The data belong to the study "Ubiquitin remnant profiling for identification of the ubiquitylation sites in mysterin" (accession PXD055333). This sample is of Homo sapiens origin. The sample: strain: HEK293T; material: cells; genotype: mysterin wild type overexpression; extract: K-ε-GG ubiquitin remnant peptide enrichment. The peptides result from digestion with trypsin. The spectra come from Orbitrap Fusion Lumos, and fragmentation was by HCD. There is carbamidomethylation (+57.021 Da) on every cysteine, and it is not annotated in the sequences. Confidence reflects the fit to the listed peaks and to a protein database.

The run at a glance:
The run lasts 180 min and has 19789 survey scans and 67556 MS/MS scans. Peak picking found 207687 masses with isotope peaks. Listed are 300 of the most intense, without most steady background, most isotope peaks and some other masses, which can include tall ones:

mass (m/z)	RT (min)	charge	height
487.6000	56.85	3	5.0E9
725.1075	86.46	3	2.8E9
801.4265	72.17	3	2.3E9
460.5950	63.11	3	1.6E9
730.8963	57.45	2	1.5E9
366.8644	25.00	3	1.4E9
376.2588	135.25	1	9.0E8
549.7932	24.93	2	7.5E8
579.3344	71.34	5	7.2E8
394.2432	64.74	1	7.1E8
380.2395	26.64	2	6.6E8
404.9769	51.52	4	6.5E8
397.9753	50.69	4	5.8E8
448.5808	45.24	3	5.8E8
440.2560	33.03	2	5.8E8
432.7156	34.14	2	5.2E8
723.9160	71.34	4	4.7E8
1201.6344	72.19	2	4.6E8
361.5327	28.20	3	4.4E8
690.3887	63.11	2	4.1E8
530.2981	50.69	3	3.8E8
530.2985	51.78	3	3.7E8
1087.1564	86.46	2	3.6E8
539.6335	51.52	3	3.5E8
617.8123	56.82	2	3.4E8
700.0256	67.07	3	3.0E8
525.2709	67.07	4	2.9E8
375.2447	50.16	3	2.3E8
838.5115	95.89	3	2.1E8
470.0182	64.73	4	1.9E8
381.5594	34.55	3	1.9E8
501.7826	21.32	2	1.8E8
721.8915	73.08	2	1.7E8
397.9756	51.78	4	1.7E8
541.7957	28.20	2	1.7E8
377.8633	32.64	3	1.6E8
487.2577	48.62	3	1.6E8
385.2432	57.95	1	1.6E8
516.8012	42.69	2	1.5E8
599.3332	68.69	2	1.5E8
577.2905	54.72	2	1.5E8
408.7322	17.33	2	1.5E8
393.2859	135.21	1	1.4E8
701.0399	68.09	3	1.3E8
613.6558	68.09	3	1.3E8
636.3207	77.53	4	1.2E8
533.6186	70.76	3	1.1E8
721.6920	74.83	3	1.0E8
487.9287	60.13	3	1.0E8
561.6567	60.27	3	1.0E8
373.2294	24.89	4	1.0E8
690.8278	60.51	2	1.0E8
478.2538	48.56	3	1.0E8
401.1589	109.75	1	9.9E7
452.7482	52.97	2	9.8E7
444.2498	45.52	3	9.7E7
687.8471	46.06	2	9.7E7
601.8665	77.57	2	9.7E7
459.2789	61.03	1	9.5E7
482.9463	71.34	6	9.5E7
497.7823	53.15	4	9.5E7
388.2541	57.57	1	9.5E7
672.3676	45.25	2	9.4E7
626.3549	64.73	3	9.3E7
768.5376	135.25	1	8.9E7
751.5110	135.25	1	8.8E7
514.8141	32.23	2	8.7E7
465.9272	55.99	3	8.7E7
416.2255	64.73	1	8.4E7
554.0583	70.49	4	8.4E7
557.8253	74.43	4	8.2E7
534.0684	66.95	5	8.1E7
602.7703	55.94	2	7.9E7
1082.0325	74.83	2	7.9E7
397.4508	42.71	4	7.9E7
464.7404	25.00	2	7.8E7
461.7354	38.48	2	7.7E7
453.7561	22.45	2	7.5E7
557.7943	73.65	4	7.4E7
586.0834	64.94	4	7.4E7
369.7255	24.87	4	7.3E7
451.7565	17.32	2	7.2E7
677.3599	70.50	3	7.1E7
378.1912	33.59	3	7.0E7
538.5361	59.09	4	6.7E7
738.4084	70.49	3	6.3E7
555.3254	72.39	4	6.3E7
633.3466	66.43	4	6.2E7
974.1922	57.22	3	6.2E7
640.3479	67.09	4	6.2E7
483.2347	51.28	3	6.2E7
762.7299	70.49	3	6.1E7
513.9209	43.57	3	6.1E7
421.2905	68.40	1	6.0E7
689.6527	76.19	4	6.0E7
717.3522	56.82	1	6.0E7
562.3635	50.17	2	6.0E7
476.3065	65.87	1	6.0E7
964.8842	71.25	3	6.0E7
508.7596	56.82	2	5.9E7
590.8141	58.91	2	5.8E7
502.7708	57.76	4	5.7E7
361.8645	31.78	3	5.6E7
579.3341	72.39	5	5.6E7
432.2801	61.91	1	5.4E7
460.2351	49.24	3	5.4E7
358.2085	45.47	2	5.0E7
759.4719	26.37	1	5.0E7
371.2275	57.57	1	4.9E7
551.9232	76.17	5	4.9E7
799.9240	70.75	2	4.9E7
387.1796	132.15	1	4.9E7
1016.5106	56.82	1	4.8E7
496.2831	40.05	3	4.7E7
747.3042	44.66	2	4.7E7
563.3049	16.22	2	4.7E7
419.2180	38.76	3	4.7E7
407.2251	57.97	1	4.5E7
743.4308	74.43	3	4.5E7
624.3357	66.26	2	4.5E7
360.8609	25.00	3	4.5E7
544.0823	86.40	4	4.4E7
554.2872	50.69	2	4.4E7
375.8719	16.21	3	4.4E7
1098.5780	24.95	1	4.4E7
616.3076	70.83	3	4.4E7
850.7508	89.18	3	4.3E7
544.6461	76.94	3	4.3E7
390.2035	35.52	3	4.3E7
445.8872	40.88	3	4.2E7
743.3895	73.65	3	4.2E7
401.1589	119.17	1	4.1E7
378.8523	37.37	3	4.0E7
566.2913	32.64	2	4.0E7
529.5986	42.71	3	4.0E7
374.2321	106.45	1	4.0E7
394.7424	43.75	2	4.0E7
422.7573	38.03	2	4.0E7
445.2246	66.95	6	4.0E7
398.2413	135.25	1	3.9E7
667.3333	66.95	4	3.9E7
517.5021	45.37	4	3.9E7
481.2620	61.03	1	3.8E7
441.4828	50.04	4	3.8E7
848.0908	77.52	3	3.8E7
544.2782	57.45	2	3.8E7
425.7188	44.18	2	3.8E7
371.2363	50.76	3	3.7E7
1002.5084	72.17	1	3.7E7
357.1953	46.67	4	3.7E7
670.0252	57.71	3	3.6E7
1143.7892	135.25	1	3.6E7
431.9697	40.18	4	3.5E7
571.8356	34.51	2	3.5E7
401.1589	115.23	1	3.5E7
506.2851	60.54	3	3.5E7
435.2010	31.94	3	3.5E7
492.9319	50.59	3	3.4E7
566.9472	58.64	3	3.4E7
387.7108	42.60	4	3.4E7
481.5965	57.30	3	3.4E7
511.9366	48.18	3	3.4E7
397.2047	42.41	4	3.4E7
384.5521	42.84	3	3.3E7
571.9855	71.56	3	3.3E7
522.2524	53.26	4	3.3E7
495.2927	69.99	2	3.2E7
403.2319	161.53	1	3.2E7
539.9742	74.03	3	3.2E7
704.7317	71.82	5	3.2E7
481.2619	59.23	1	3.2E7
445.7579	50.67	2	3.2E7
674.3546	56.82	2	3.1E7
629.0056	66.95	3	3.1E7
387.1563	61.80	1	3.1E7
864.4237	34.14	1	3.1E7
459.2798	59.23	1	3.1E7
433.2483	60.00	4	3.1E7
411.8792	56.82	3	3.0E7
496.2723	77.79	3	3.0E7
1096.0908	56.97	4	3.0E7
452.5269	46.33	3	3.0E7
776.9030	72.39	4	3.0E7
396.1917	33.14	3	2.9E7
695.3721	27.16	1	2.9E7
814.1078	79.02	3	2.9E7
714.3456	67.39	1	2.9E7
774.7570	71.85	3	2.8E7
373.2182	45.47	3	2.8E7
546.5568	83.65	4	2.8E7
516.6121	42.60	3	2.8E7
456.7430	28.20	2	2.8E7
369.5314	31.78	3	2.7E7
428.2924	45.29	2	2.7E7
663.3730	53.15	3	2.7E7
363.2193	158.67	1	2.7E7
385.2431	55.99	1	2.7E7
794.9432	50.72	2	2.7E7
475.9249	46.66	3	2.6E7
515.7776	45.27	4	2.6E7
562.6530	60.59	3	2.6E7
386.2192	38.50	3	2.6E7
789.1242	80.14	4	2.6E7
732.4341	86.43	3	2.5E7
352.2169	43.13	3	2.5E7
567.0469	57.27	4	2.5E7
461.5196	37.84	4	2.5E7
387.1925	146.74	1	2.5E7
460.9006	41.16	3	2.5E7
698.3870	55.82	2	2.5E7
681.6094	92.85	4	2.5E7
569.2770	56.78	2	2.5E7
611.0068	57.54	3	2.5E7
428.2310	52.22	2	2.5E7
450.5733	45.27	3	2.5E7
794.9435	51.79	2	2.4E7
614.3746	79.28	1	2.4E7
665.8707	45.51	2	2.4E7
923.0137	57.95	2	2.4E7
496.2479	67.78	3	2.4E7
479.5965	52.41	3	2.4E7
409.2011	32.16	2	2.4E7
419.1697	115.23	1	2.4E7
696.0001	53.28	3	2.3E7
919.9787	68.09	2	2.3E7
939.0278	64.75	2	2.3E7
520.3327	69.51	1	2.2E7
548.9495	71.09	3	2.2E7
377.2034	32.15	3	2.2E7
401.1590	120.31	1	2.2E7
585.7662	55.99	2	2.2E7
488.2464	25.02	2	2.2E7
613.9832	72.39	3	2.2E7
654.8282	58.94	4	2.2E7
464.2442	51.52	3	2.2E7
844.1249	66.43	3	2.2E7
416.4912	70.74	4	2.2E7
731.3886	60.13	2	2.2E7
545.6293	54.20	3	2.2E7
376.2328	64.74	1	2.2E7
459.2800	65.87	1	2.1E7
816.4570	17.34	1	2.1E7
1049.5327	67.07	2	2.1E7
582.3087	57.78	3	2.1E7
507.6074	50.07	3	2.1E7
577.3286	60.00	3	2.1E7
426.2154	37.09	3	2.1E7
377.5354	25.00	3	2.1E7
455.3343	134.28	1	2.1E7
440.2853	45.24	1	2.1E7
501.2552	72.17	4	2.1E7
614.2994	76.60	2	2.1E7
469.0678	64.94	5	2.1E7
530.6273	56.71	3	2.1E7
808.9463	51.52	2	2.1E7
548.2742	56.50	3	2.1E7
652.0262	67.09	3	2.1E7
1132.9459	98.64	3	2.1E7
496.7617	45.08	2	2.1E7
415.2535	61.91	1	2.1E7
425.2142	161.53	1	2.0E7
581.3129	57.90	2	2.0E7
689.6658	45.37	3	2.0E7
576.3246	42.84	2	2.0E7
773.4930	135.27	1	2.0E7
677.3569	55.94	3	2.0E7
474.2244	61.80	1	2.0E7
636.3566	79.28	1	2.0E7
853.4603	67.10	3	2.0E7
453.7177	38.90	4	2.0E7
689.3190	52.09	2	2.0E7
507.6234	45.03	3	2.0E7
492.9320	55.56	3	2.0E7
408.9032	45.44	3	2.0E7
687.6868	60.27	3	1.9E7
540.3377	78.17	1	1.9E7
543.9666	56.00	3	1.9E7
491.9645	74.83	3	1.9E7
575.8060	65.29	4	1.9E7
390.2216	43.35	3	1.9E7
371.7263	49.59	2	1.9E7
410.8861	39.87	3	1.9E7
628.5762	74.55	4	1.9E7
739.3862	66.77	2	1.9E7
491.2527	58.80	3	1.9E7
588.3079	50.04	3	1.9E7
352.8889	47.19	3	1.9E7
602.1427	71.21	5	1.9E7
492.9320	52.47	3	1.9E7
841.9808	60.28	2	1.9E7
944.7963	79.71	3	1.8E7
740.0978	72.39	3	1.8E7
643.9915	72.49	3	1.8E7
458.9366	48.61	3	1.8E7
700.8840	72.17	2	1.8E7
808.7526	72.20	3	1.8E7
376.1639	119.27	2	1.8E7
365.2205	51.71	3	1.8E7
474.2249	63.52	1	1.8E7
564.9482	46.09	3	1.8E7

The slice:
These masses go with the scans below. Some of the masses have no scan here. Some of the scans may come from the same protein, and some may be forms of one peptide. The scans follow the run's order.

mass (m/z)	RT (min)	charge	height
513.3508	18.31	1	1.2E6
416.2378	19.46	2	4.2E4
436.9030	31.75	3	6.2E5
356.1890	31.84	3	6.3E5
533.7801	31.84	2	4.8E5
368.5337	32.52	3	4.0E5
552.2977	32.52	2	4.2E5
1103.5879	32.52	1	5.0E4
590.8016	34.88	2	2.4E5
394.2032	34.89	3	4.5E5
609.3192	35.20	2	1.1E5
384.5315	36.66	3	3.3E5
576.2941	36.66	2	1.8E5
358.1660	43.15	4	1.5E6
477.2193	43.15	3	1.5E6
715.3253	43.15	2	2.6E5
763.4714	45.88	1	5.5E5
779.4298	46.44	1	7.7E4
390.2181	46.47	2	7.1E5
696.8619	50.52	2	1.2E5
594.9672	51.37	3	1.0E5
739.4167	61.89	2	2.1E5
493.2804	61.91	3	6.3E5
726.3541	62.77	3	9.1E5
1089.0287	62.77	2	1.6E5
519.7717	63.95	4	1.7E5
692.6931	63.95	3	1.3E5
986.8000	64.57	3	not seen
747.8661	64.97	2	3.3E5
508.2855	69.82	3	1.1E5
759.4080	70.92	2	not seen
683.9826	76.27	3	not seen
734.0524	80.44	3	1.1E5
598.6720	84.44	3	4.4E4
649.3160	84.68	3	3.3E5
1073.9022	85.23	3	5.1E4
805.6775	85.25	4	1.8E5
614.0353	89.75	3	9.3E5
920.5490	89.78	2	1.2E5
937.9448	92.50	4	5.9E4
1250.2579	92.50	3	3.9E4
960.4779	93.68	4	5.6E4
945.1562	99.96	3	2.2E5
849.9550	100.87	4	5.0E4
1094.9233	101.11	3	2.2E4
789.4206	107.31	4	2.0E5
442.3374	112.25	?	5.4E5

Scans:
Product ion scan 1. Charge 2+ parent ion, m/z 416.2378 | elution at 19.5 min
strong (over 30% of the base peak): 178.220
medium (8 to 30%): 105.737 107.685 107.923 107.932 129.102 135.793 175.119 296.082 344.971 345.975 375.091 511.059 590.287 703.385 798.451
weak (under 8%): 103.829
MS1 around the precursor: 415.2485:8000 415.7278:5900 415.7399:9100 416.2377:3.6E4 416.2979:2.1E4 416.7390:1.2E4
Interpretation: KIAEAGSR (90%)
What each peak is:
- y1, 175.119
- y6, 590.287
- y7, 703.385

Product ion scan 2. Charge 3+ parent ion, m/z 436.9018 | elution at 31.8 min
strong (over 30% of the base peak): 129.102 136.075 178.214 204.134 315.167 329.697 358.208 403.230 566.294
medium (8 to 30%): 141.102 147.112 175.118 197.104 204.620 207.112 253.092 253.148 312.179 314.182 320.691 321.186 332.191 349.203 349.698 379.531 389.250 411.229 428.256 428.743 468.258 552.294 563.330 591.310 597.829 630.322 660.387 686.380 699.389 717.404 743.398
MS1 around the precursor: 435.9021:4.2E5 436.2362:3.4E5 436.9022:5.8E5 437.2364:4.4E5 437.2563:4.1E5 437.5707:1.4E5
Interpretation: KGK[GG]DSLYAQGK (65%); else K[GG]GKDSLYAQGK (35%)
What each peak is for the first candidate:
- y1-H2O, 129.102
- immonium Y, 136.075
- y1, 147.112
- y2, 204.134
- y3-H2O, 314.182
- y3-NH3, 315.167
- y3, 332.191
- y4, 403.230
- b3-NH3, 411.229
- b3, 428.256
- y5, 566.294
- b5, 630.322
- b6, 743.398

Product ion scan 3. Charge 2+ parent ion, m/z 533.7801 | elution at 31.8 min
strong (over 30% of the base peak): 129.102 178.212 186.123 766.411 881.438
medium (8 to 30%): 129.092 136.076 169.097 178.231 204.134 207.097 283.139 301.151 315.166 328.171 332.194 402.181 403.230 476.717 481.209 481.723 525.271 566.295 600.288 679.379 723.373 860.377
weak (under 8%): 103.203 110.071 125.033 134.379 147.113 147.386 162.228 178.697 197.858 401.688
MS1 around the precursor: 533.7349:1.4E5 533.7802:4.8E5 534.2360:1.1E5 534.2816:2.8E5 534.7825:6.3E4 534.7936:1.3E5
Interpretation: GKDSLYAQGK (99%)
What each peak is:
- y1-H2O, 129.102
- immonium Y, 136.076
- y1, 147.113
- b2-NH3, 169.097
- b2, 186.123
- y2, 204.134
- b3-H2O, 283.139
- b3, 301.151
- y3-NH3, 315.166
- y3, 332.194
- y4, 403.230
- precursor-NH3++, 525.271
- y5, 566.295
- y6, 679.379
- y7, 766.411
- y8, 881.438

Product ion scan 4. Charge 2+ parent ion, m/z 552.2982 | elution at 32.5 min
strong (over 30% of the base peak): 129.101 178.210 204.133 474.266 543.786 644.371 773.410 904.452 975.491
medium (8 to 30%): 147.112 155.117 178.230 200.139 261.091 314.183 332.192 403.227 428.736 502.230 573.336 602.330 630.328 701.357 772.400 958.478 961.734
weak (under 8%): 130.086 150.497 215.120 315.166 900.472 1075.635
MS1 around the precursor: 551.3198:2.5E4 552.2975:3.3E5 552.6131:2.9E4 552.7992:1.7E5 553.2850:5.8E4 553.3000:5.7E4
Interpretation: KAMEAVAAQGK (99%)
What each peak is:
- y1-H2O, 129.101
- y1-NH3, 130.086
- y1, 147.112
- b2, 200.139
- y2, 204.133
- int. ME, 261.091
- y3-H2O, 314.183
- y3-NH3, 315.166
- y3, 332.192
- y4, 403.227
- y5, 474.266
- precursor-NH3++, 543.786
- y6, 573.336
- a6, 602.330
- b6, 630.328
- y7, 644.371
- b7, 701.357
- b8, 772.400
- y8, 773.410
- b9, 900.472
- y9, 904.452
- y10-NH3, 958.478
- y10, 975.491

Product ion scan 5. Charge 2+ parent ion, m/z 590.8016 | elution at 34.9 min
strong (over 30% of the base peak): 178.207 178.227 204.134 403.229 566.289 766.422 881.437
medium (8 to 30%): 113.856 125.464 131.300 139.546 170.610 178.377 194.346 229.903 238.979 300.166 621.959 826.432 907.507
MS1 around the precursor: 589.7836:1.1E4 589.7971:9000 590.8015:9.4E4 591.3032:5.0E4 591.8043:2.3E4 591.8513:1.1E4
Relative to scan 3, the neutral mass is about 114.04 Da heavier. Shared peaks include scan 3's y2, y4, y5 and y8. Shifted by that mass: that scan's b2 to 300.166.
Interpretation: GK[GG]DSLYAQGK (99%)
What each peak is:
- y2, 204.134
- b2, 300.166
- y4, 403.229
- y5, 566.289
- y8, 881.437

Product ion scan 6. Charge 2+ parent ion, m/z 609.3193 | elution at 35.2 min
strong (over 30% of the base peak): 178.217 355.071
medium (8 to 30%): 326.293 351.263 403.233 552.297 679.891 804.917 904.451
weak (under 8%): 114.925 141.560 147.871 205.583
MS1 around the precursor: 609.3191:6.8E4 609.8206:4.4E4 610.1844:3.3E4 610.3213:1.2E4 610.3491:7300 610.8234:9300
Interpretation: K[GG]AMEAVAAQGK (60%); else anything else (40%)
What each peak is:
- y4, 403.233
- y9, 904.451

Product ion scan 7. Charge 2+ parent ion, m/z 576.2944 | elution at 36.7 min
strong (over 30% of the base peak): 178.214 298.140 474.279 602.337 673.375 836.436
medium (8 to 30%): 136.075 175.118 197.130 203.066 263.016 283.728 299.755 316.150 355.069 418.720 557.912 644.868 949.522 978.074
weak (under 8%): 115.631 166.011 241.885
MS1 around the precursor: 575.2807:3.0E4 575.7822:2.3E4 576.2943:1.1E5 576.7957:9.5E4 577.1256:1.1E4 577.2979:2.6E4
Interpretation: DSLYAQGK[GG]R (99%)
What each peak is:
- immonium Y, 136.075
- y1, 175.118
- b2, 203.066
- b3-H2O, 298.140
- b3, 316.150
- y6++, 418.720
- y3, 474.279
- y4, 602.337
- y5, 673.375
- y6, 836.436
- y7, 949.522

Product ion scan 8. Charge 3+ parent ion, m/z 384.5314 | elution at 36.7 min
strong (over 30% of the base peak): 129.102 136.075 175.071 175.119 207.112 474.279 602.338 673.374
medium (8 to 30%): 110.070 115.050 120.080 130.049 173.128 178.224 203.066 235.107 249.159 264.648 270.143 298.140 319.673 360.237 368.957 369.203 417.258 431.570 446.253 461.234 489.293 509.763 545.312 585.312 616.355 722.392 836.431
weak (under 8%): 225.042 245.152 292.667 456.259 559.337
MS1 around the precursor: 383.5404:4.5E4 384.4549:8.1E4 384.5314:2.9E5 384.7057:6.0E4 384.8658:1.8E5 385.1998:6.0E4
The same neutral mass as scan 7, at another charge and at about the same time. Recurring here: that scan's b2, y1, y3, y4, y5 and y6.
Interpretation: DSLYAQGK[GG]R (99%)
What each peak is:
- immonium Y, 136.075
- a2, 175.071
- y1, 175.119
- b2, 203.066
- int. YA-CO, 207.112
- int. YA, 235.107
- b3-H2O, 298.140
- y2, 417.258
- y3, 474.279
- y4-NH3, 585.312
- y4, 602.338
- y5, 673.374
- y6, 836.431

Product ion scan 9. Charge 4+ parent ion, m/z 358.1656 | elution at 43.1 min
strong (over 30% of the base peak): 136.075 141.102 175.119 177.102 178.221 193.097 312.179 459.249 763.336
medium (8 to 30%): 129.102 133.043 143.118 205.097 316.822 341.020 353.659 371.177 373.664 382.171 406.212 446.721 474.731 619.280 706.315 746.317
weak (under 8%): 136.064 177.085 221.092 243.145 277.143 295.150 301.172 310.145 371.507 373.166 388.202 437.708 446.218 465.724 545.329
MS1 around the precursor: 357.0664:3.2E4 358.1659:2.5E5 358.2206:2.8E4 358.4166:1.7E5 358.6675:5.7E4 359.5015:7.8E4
Interpretation: GFGYK[GG]GSCFHR (99%)
What each peak is:
- immonium C(cam), 133.043
- immonium Y, 136.075
- y1, 175.119
- a2, 177.102
- int. GY-CO, 193.097
- b2, 205.097
- int. GY, 221.092
- y2-NH3, 295.150
- y4++, 310.145
- y2, 312.179
- y5++, 353.659
- y6-H2O++, 373.166
- y6-NH3++, 373.664
- y6++, 382.171
- int. YK[GG], 406.212
- y3, 459.249
- y4, 619.280
- y5, 706.315
- y6-NH3, 746.317
- y6, 763.336

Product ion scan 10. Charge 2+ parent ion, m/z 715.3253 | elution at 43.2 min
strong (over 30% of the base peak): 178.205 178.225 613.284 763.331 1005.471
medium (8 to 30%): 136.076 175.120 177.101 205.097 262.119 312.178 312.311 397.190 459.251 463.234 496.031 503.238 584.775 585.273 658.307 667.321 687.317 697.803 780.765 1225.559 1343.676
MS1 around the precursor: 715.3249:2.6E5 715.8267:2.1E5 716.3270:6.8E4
Same neutral mass as scan 9, in a different charge state and at about the same time. The peaks in common include scan 9's b2, y1, y2, y3 and y6.
Interpretation: GFGYK[GG]GSCFHR (99%)
What each peak is:
- immonium Y, 136.076
- y1, 175.120
- a2, 177.101
- b2, 205.097
- b3, 262.119
- y2, 312.178
- b7-H2O++, 397.190
- y3, 459.251
- int. GYK[GG], 463.234
- y7++, 503.238
- y8++, 584.775
- y8++ 13C, 585.273
- y9++, 613.284
- b5, 667.321
- y6, 763.331
- y7, 1005.471
- y9, 1225.559

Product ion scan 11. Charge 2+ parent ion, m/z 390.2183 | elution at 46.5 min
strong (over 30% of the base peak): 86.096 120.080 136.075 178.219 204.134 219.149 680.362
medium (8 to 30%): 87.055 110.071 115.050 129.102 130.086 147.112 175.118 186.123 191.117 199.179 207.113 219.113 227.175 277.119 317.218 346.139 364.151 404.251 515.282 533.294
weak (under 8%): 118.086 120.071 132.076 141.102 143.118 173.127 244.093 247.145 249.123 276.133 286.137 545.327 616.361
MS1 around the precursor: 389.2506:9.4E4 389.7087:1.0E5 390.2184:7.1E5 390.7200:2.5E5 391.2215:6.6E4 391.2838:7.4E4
Interpretation: VFESIGK (98%)
What each peak is:
- immonium L/I, 86.096
- immonium F, 120.080
- y1-H2O, 129.102
- y1-NH3, 130.086
- y1, 147.112
- y2-H2O, 186.123
- y2, 204.134
- a2, 219.149
- b2, 247.145
- int. FE-CO, 249.123
- int. FE, 277.119
- y3, 317.218
- int. FES-H2O, 346.139
- int. FES, 364.151
- y4, 404.251
- y5-H2O, 515.282
- y5, 533.294
- y6, 680.362

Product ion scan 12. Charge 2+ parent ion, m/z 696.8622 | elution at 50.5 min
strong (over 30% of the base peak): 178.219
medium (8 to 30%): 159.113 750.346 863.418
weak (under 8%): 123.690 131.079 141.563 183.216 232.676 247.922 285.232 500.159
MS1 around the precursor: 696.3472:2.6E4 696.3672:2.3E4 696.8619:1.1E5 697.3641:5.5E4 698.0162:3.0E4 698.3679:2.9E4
Interpretation: SVTK[GG]IYNYYK (60%); else anything else (40%)
What each peak is:
- a2, 159.113
- y5, 750.346
- y6, 863.418

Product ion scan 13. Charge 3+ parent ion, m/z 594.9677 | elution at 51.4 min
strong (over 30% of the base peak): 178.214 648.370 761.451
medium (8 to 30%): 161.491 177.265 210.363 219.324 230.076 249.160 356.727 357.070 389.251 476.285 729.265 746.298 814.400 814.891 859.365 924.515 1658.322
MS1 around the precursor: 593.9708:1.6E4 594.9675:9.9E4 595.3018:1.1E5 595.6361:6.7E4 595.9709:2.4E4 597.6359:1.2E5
Interpretation: INSDDSNLYLTASK[GG]K (90%)
What each peak is:
- y2, 389.251
- y3, 476.285
- y5, 648.370
- b7-NH3, 729.265
- b7, 746.298
- y6, 761.451
- b8, 859.365
- y7, 924.515

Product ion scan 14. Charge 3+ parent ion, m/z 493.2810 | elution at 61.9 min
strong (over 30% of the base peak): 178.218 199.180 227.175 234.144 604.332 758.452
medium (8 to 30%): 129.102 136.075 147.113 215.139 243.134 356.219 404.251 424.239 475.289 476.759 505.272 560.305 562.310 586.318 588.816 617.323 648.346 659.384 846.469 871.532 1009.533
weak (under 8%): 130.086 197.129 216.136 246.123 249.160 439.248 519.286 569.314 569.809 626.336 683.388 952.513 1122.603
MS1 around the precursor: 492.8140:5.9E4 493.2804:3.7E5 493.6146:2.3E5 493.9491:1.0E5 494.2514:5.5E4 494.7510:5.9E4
Interpretation: LIELYK[GG]EAGISK (99%)
What each peak is:
- y1-H2O, 129.102
- y1-NH3, 130.086
- immonium Y, 136.075
- y1, 147.113
- a2, 199.180
- int. IE-CO, 215.139
- y2-H2O, 216.136
- b2, 227.175
- y2, 234.144
- int. IE, 243.134
- b3, 356.219
- y4, 404.251
- y5, 475.289
- y8++, 505.272
- int. IELY, 519.286
- y6-H2O, 586.318
- y6, 604.332
- y10-H2O++, 617.323
- y10++, 626.336
- y7, 846.469
- y8, 1009.533
- y9, 1122.603

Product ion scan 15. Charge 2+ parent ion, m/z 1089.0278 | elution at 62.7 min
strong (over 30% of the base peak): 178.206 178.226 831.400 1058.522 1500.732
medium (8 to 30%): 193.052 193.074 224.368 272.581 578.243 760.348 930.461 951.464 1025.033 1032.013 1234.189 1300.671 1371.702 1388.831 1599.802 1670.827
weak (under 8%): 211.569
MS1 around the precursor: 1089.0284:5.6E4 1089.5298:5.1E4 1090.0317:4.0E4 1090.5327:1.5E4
Interpretation: EFTEAVEAK[GG]QVAQQEAER (99%)
What each peak is:
- b5, 578.243
- y6, 760.348
- y7, 831.400
- y8, 930.461
- y9, 1058.522
- y10, 1300.671
- y11, 1371.702
- y12, 1500.732
- y13, 1599.802
- y14, 1670.827

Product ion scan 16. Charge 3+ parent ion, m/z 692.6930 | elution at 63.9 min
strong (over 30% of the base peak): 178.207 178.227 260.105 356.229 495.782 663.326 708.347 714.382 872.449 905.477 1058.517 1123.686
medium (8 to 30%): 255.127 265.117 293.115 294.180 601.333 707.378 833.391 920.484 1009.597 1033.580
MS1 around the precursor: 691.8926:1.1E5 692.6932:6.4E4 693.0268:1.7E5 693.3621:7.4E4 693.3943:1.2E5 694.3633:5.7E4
Interpretation: YEKLEK[GG]IGEGTYGTVFK (85%); else anything else (15%)
What each peak is:
- a2, 265.117
- b2, 293.115
- y2, 294.180
- int. K[GG]I, 356.229
- b5, 663.326
- y12++, 707.378
- y6, 714.382
- y8, 872.449
- b6, 905.477
- y10, 1058.517

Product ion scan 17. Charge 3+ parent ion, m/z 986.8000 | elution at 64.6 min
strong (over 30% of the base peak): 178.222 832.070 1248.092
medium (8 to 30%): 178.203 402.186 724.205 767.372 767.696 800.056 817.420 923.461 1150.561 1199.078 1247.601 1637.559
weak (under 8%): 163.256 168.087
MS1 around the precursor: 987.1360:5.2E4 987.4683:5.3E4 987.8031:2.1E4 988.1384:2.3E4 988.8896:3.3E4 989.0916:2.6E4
Interpretation: SYDVPPPPMEPDHPFYSNISK[GG]DRR (60%); else anything else (40%)
What each peak is:
- y12++, 817.420
- y14++, 923.461
- y18++, 1150.561
- y19++, 1199.078
- y20++, 1247.601
- b21-H2O++, 1248.092

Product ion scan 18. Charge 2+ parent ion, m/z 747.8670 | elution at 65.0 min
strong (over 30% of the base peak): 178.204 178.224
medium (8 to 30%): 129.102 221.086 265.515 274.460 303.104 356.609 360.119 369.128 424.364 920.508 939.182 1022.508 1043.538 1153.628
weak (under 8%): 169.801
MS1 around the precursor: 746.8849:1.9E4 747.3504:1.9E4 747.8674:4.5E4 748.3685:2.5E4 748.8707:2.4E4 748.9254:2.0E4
Interpretation: [Acetyl]-MEGISNFK[GG]TPSK (85%); else [Acetyl]-MEGISNFKTPSK[GG] (5%)
What each peak is for the first candidate:
- y1-H2O, 129.102
- b2, 303.104
- b3, 360.119
- y8, 1022.508

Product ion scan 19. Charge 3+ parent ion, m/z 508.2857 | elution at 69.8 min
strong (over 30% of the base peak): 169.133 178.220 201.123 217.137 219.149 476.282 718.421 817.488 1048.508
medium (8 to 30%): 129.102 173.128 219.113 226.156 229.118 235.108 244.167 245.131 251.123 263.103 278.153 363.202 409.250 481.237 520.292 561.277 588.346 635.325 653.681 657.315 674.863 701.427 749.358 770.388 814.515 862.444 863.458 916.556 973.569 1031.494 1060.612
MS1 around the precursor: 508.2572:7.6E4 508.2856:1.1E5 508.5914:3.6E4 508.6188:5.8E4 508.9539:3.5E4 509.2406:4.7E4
Interpretation: LMFASGVVK[GG]LTSR (99%)
What each peak is:
- a2, 217.137
- b2, 245.131
- y3, 363.202
- y6++, 409.250
- y4, 476.282
- b12++, 674.863
- y5, 718.421
- y6, 817.488
- y7, 916.556
- y8, 973.569
- y9, 1060.612

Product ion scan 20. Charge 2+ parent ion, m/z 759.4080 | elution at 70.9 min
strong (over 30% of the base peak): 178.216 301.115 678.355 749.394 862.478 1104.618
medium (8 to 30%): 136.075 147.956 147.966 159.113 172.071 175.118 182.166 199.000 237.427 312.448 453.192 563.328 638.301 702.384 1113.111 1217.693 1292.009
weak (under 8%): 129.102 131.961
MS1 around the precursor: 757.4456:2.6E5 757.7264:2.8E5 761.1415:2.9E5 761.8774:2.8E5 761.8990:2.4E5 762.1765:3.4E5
Interpretation: NGELK[GG]LADFGLAR (99%)
What each peak is:
- b2, 172.071
- y1, 175.118
- b3, 301.115
- y5, 563.328
- y6, 678.355
- y12++, 702.384
- y7, 749.394
- y8, 862.478
- y9, 1104.618
- y10, 1217.693

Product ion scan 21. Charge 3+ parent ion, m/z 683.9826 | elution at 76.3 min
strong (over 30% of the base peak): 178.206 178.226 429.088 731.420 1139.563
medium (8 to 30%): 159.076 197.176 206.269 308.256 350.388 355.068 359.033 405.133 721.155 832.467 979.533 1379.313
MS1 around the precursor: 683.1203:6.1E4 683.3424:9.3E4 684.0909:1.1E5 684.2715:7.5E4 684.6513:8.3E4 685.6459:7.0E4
Interpretation: DAGYEFDICFTSVQK[GG]R (90%)
What each peak is:
- a2, 159.076
- y5, 731.420
- y6, 832.467
- y7, 979.533
- y8, 1139.563

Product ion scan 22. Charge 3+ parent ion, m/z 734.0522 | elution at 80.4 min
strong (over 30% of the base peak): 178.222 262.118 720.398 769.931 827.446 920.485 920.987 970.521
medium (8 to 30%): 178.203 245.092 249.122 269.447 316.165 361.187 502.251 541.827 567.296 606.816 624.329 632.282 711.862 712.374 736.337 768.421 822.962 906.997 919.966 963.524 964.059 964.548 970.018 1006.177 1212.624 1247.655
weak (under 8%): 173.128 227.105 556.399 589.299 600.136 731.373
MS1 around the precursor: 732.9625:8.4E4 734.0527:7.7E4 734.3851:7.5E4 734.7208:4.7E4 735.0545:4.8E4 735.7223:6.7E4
Interpretation: FNVWDVGGQDK[GG]IRPLWR (90%)
What each peak is:
- b2-NH3, 245.092
- b2, 262.118
- b3, 361.187
- y7++, 541.827
- y11++, 720.398
- y12++, 769.931
- y13++, 827.446
- b15++, 920.485
- b15++ 13C, 920.987
- y15++, 970.018
- y15++ 13C, 970.521

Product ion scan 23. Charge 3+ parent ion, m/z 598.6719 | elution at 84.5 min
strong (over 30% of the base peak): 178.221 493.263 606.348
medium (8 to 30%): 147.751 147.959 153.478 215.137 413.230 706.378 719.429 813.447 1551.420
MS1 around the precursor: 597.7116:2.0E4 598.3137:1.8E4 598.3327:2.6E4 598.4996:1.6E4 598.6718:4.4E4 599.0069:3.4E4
Interpretation: FQLK[GG]TIETLLGSTTK (60%); else anything else (40%)
What each peak is:
- y5, 493.263
- y6, 606.348
- y7, 719.429

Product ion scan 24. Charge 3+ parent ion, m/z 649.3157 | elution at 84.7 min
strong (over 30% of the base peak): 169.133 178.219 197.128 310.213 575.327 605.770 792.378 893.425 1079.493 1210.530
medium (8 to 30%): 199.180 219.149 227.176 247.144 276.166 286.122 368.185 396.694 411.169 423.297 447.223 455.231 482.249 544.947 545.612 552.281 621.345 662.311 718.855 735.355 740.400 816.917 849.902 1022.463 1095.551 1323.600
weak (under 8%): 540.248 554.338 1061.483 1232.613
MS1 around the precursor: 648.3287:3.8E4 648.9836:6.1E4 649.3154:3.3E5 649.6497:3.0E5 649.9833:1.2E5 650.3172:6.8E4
Interpretation: AARDHREGDAGFGRSSTR (60%); else anything else (40%)
What each peak is:
- y2, 276.166
- b8++, 447.223
- b10++, 540.248
- b15++, 792.378
- b8, 893.425
- b10-H2O, 1061.483
- b10, 1079.493
- b13-NH3, 1323.600

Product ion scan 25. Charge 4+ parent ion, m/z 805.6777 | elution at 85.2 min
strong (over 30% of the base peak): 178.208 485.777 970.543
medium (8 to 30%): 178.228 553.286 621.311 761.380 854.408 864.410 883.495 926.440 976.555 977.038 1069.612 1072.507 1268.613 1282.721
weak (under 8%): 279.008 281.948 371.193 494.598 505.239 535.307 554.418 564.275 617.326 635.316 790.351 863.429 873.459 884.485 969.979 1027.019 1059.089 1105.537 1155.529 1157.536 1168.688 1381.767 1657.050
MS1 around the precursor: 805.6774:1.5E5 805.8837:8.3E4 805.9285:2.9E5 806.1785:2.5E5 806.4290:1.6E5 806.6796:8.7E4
Interpretation: LPDYKPYPMYPATTSLVNVVPK[GG]LNATGR (90%)
What each peak is:
- int. PATT, 371.193
- y8++, 485.777
- y9++, 535.307
- b5, 617.326
- b15-H2O++, 854.408
- b15++, 863.429
- y16-H2O++, 883.495
- y8, 970.543
- y18++, 976.555
- y9, 1069.612
- b9, 1105.537
- y10, 1168.688
- b10, 1268.613
- y11, 1282.721
- y12, 1381.767

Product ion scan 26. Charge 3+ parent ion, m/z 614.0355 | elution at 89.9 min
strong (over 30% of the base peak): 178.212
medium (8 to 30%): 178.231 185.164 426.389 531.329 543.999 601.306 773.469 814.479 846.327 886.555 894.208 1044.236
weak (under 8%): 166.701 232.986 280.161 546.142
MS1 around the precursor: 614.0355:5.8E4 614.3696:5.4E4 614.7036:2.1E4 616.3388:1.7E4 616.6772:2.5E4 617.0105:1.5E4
Interpretation: VLPSITTEILK[GG]SVVAR (90%)
What each peak is:
- a2, 185.164
- y5, 531.329
- y6, 773.469
- y14++, 814.479
- y7, 886.555

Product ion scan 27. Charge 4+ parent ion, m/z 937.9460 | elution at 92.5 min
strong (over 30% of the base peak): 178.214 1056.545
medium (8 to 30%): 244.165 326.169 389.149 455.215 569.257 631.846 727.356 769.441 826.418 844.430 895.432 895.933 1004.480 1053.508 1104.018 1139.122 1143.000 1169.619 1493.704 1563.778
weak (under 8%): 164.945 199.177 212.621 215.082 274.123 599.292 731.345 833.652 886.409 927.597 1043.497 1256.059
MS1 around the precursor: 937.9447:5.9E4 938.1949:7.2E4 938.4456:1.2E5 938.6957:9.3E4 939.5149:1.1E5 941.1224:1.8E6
Interpretation: ICDVGVSLPLDENMTVTDPEACYIGTEPWK[GG]PK (90%)
What each peak is:
- y2, 244.165
- b2, 274.123
- int. PLD, 326.169
- b3, 389.149
- int. PLDE, 455.215
- int. PLDEN, 569.257
- b7, 731.345
- y5, 769.441
- b8-H2O, 826.418
- b8, 844.430
- y14++, 895.432
- y14++ 13C, 895.933
- y8, 1056.545
- y9, 1169.619
- y12, 1563.778

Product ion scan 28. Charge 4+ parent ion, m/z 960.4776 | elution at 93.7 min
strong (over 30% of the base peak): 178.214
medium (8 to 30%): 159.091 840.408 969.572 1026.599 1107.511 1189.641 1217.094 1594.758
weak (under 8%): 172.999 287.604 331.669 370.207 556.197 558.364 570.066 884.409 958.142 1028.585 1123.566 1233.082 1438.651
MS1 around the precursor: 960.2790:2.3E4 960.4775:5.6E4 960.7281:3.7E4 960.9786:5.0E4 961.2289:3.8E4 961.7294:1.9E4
Interpretation: DSYYSIHQIAQMGVGEGK[GG]SIGQWYGPNTVAQVLK (60%); else anything else (40%)
What each peak is:
- immonium W, 159.091
- y5, 558.364
- y9, 969.572
- y10, 1026.599
- b9, 1107.511
- y20++, 1123.566
- y11, 1189.641

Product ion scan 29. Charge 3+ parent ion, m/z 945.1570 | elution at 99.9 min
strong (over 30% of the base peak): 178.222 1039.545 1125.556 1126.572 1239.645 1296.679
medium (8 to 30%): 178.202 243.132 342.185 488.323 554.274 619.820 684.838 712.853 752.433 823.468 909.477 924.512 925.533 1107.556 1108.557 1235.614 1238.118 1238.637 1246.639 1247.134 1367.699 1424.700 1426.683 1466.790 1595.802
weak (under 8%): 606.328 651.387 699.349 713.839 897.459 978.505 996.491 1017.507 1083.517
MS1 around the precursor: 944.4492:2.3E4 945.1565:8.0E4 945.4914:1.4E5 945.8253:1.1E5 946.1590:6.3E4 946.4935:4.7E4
Interpretation: MPIPELDLSELEGLGLSDTATYK[GG]VK (98%)
What each peak is:
- int. EL, 243.132
- b3, 342.185
- y3, 488.323
- int. TYK[GG]V, 606.328
- y4, 651.387
- y5, 752.433
- y6, 823.468
- b8, 909.477
- y7, 924.512
- b9-H2O, 978.505
- b9, 996.491
- y8, 1039.545
- b10-H2O, 1107.556
- y9-H2O, 1108.557
- b10, 1125.556
- y9, 1126.572
- y22-NH3++, 1238.118
- b11, 1238.637
- y10, 1239.645
- y22++, 1246.639
- y22++ 13C, 1247.134
- y11, 1296.679
- b12, 1367.699
- b13, 1424.700
- y13, 1466.790
- y14, 1595.802

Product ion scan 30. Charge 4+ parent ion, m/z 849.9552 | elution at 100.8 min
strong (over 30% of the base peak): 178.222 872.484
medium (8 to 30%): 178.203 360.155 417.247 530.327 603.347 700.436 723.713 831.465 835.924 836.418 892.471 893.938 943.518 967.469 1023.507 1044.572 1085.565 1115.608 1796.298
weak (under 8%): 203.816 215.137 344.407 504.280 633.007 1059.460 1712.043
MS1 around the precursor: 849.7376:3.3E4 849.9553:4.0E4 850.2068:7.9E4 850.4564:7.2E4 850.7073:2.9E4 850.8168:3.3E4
Interpretation: K[GG]AAIISAEGDSK[GG]AAELIANSLATAGDGLIELR (30%); else anything else (70%)
What each peak is:
- y3, 417.247
- y4, 530.327
- b17+++, 633.007
- y6, 700.436
- b20+++, 723.713
- b15++, 835.924
- b15++ 13C, 836.418
- y8, 872.484
- b16++, 892.471
- y9, 943.518
- y10, 1044.572
- y11, 1115.608

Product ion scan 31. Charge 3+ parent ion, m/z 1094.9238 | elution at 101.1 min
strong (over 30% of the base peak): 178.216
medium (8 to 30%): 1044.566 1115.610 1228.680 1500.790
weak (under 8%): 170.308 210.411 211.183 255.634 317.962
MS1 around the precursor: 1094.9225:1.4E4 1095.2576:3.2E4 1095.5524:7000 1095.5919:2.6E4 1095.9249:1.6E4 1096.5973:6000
Interpretation: KAAIISAEGDSK[GG]AAELIANSLATAGDGLIELR (30%); else K[GG]AAIISAEGDSKAAELIANSLATAGDGLIELR (25%); else anything else (45%)
What each peak is for the first candidate:
- y10, 1044.566
- y11, 1115.610
- y12, 1228.680
- y15, 1500.790

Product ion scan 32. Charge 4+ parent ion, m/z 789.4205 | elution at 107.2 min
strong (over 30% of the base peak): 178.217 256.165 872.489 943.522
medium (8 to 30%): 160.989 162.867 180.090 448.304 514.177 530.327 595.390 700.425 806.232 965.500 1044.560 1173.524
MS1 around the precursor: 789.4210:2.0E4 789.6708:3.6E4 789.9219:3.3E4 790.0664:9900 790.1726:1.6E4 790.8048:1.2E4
Interpretation: AAIISAEGDSK[GG]AAELIANSLATAGDGLIELR (60%); else anything else (40%)
What each peak is:
- b3, 256.165
- y4, 530.327
- y6, 700.425
- y8, 872.489
- y9, 943.522
- y10, 1044.560

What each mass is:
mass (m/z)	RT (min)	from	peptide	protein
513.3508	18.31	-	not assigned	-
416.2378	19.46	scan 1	KIAEAGSR	CTNNA1 (or a close relative)
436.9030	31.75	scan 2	KGK[GG]DSLYAQGK (site uncertain)	RPL36A
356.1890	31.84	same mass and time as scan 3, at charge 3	GKDSLYAQGK	RPL36A
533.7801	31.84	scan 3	GKDSLYAQGK	RPL36A
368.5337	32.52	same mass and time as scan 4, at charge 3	KAMEAVAAQGK	PGAM1 (or a close relative)
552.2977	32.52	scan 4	KAMEAVAAQGK	PGAM1 (or a close relative)
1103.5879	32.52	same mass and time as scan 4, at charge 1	KAMEAVAAQGK	PGAM1 (or a close relative)
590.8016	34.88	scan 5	GK[GG]DSLYAQGK	RPL36A
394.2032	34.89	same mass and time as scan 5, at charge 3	GK[GG]DSLYAQGK	RPL36A
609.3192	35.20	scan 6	K[GG]AMEAVAAQGK (uncertain)	PGAM1 (or a close relative), if the peptide is right
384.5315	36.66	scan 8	DSLYAQGK[GG]R	RPL36A
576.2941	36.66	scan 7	DSLYAQGK[GG]R	RPL36A
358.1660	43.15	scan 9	GFGYK[GG]GSCFHR	PPIA
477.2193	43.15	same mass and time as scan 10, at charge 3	GFGYK[GG]GSCFHR	PPIA
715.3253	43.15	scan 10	GFGYK[GG]GSCFHR	PPIA
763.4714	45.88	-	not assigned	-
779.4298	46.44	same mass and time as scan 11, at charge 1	VFESIGK	PHB1
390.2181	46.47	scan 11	VFESIGK	PHB1
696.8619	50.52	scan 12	SVTK[GG]IYNYYK (uncertain)	TALDO1, if the peptide is right
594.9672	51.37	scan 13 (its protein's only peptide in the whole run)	INSDDSNLYLTASK[GG]K	RAB34 (rests on one peptide)
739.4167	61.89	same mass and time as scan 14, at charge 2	LIELYK[GG]EAGISK	TALDO1
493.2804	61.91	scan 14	LIELYK[GG]EAGISK	TALDO1
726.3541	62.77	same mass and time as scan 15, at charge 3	EFTEAVEAK[GG]QVAQQEAER	PHB1
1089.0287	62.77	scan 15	EFTEAVEAK[GG]QVAQQEAER	PHB1
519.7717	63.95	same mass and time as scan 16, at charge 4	YEKLEK[GG]IGEGTYGTVFK	CDK5
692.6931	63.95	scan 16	YEKLEK[GG]IGEGTYGTVFK	CDK5
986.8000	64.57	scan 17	SYDVPPPPMEPDHPFYSNISK[GG]DRR (uncertain)	PGAM1 (or a close relative), if the peptide is right
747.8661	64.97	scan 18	[Acetyl]-MEGISNFK[GG]TPSK (site uncertain)	PBK
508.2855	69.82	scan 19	LMFASGVVK[GG]LTSR	LMF2
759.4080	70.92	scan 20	NGELK[GG]LADFGLAR	CDK5
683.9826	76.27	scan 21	DAGYEFDICFTSVQK[GG]R	PGAM1
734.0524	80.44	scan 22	FNVWDVGGQDK[GG]IRPLWR	ARF6
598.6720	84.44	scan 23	FQLK[GG]TIETLLGSTTK (uncertain)	POLE2, if the peptide is right
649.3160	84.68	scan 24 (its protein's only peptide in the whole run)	AARDHREGDAGFGRSSTR (uncertain)	SPATA31F1, if the peptide is right (rests on one peptide)
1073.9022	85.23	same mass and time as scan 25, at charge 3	LPDYKPYPMYPATTSLVNVVPK[GG]LNATGR	CDK5
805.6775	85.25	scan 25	LPDYKPYPMYPATTSLVNVVPK[GG]LNATGR	CDK5
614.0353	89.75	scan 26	VLPSITTEILK[GG]SVVAR	PHB1
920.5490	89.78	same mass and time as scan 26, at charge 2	VLPSITTEILK[GG]SVVAR	PHB1
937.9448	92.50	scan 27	ICDVGVSLPLDENMTVTDPEACYIGTEPWK[GG]PK	PBK
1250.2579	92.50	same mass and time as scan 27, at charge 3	ICDVGVSLPLDENMTVTDPEACYIGTEPWK[GG]PK	PBK
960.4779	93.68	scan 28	DSYYSIHQIAQMGVGEGK[GG]SIGQWYGPNTVAQVLK (uncertain)	ATG4B, if the peptide is right
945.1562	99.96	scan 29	MPIPELDLSELEGLGLSDTATYK[GG]VK	MLLT11
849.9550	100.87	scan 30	K[GG]AAIISAEGDSK[GG]AAELIANSLATAGDGLIELR (only a guess)	PHB1, if the peptide is right
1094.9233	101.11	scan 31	KAAIISAEGDSK[GG]AAELIANSLATAGDGLIELR (only a guess)	PHB1, if the peptide is right
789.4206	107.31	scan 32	AAIISAEGDSK[GG]AAELIANSLATAGDGLIELR (uncertain)	PHB1, if the peptide is right
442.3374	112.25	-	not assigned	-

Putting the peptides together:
- Scans 2, 3, 5, 7 and 8: 3 peptides of Large ribosomal subunit protein eL42 (RPL36A, P83881). These scans cover residues 28-39 of its 106 residues.
- Scans 4 and 21: 2 peptides of Phosphoglycerate mutase 1 (PGAM1, P18669). These scans cover residues 47-62 and 241-251 of its 254 residues. 1 of the peptides could also come from a close relative. Scans 6 and 17 may belong here too.
- Scans 11, 15 and 26: 3 peptides of Prohibitin 1 (PHB1, P35232). These scans cover residues 5-11, 118-133 and 178-195 of its 272 residues. Scans 30, 31 and 32 may belong here too.
- Scans 16, 20 and 25: 3 peptides of Cyclin-dependent kinase 5 (CDK5, Q00535). These scans cover residues 4-20, 137-149 and 233-260 of its 292 residues.
- Scans 18 and 27: 2 peptides of Lymphokine-activated killer T-cell-originated protein kinase (PBK, Q96KB5). These scans cover residues 1-12 and 184-215 of its 322 residues.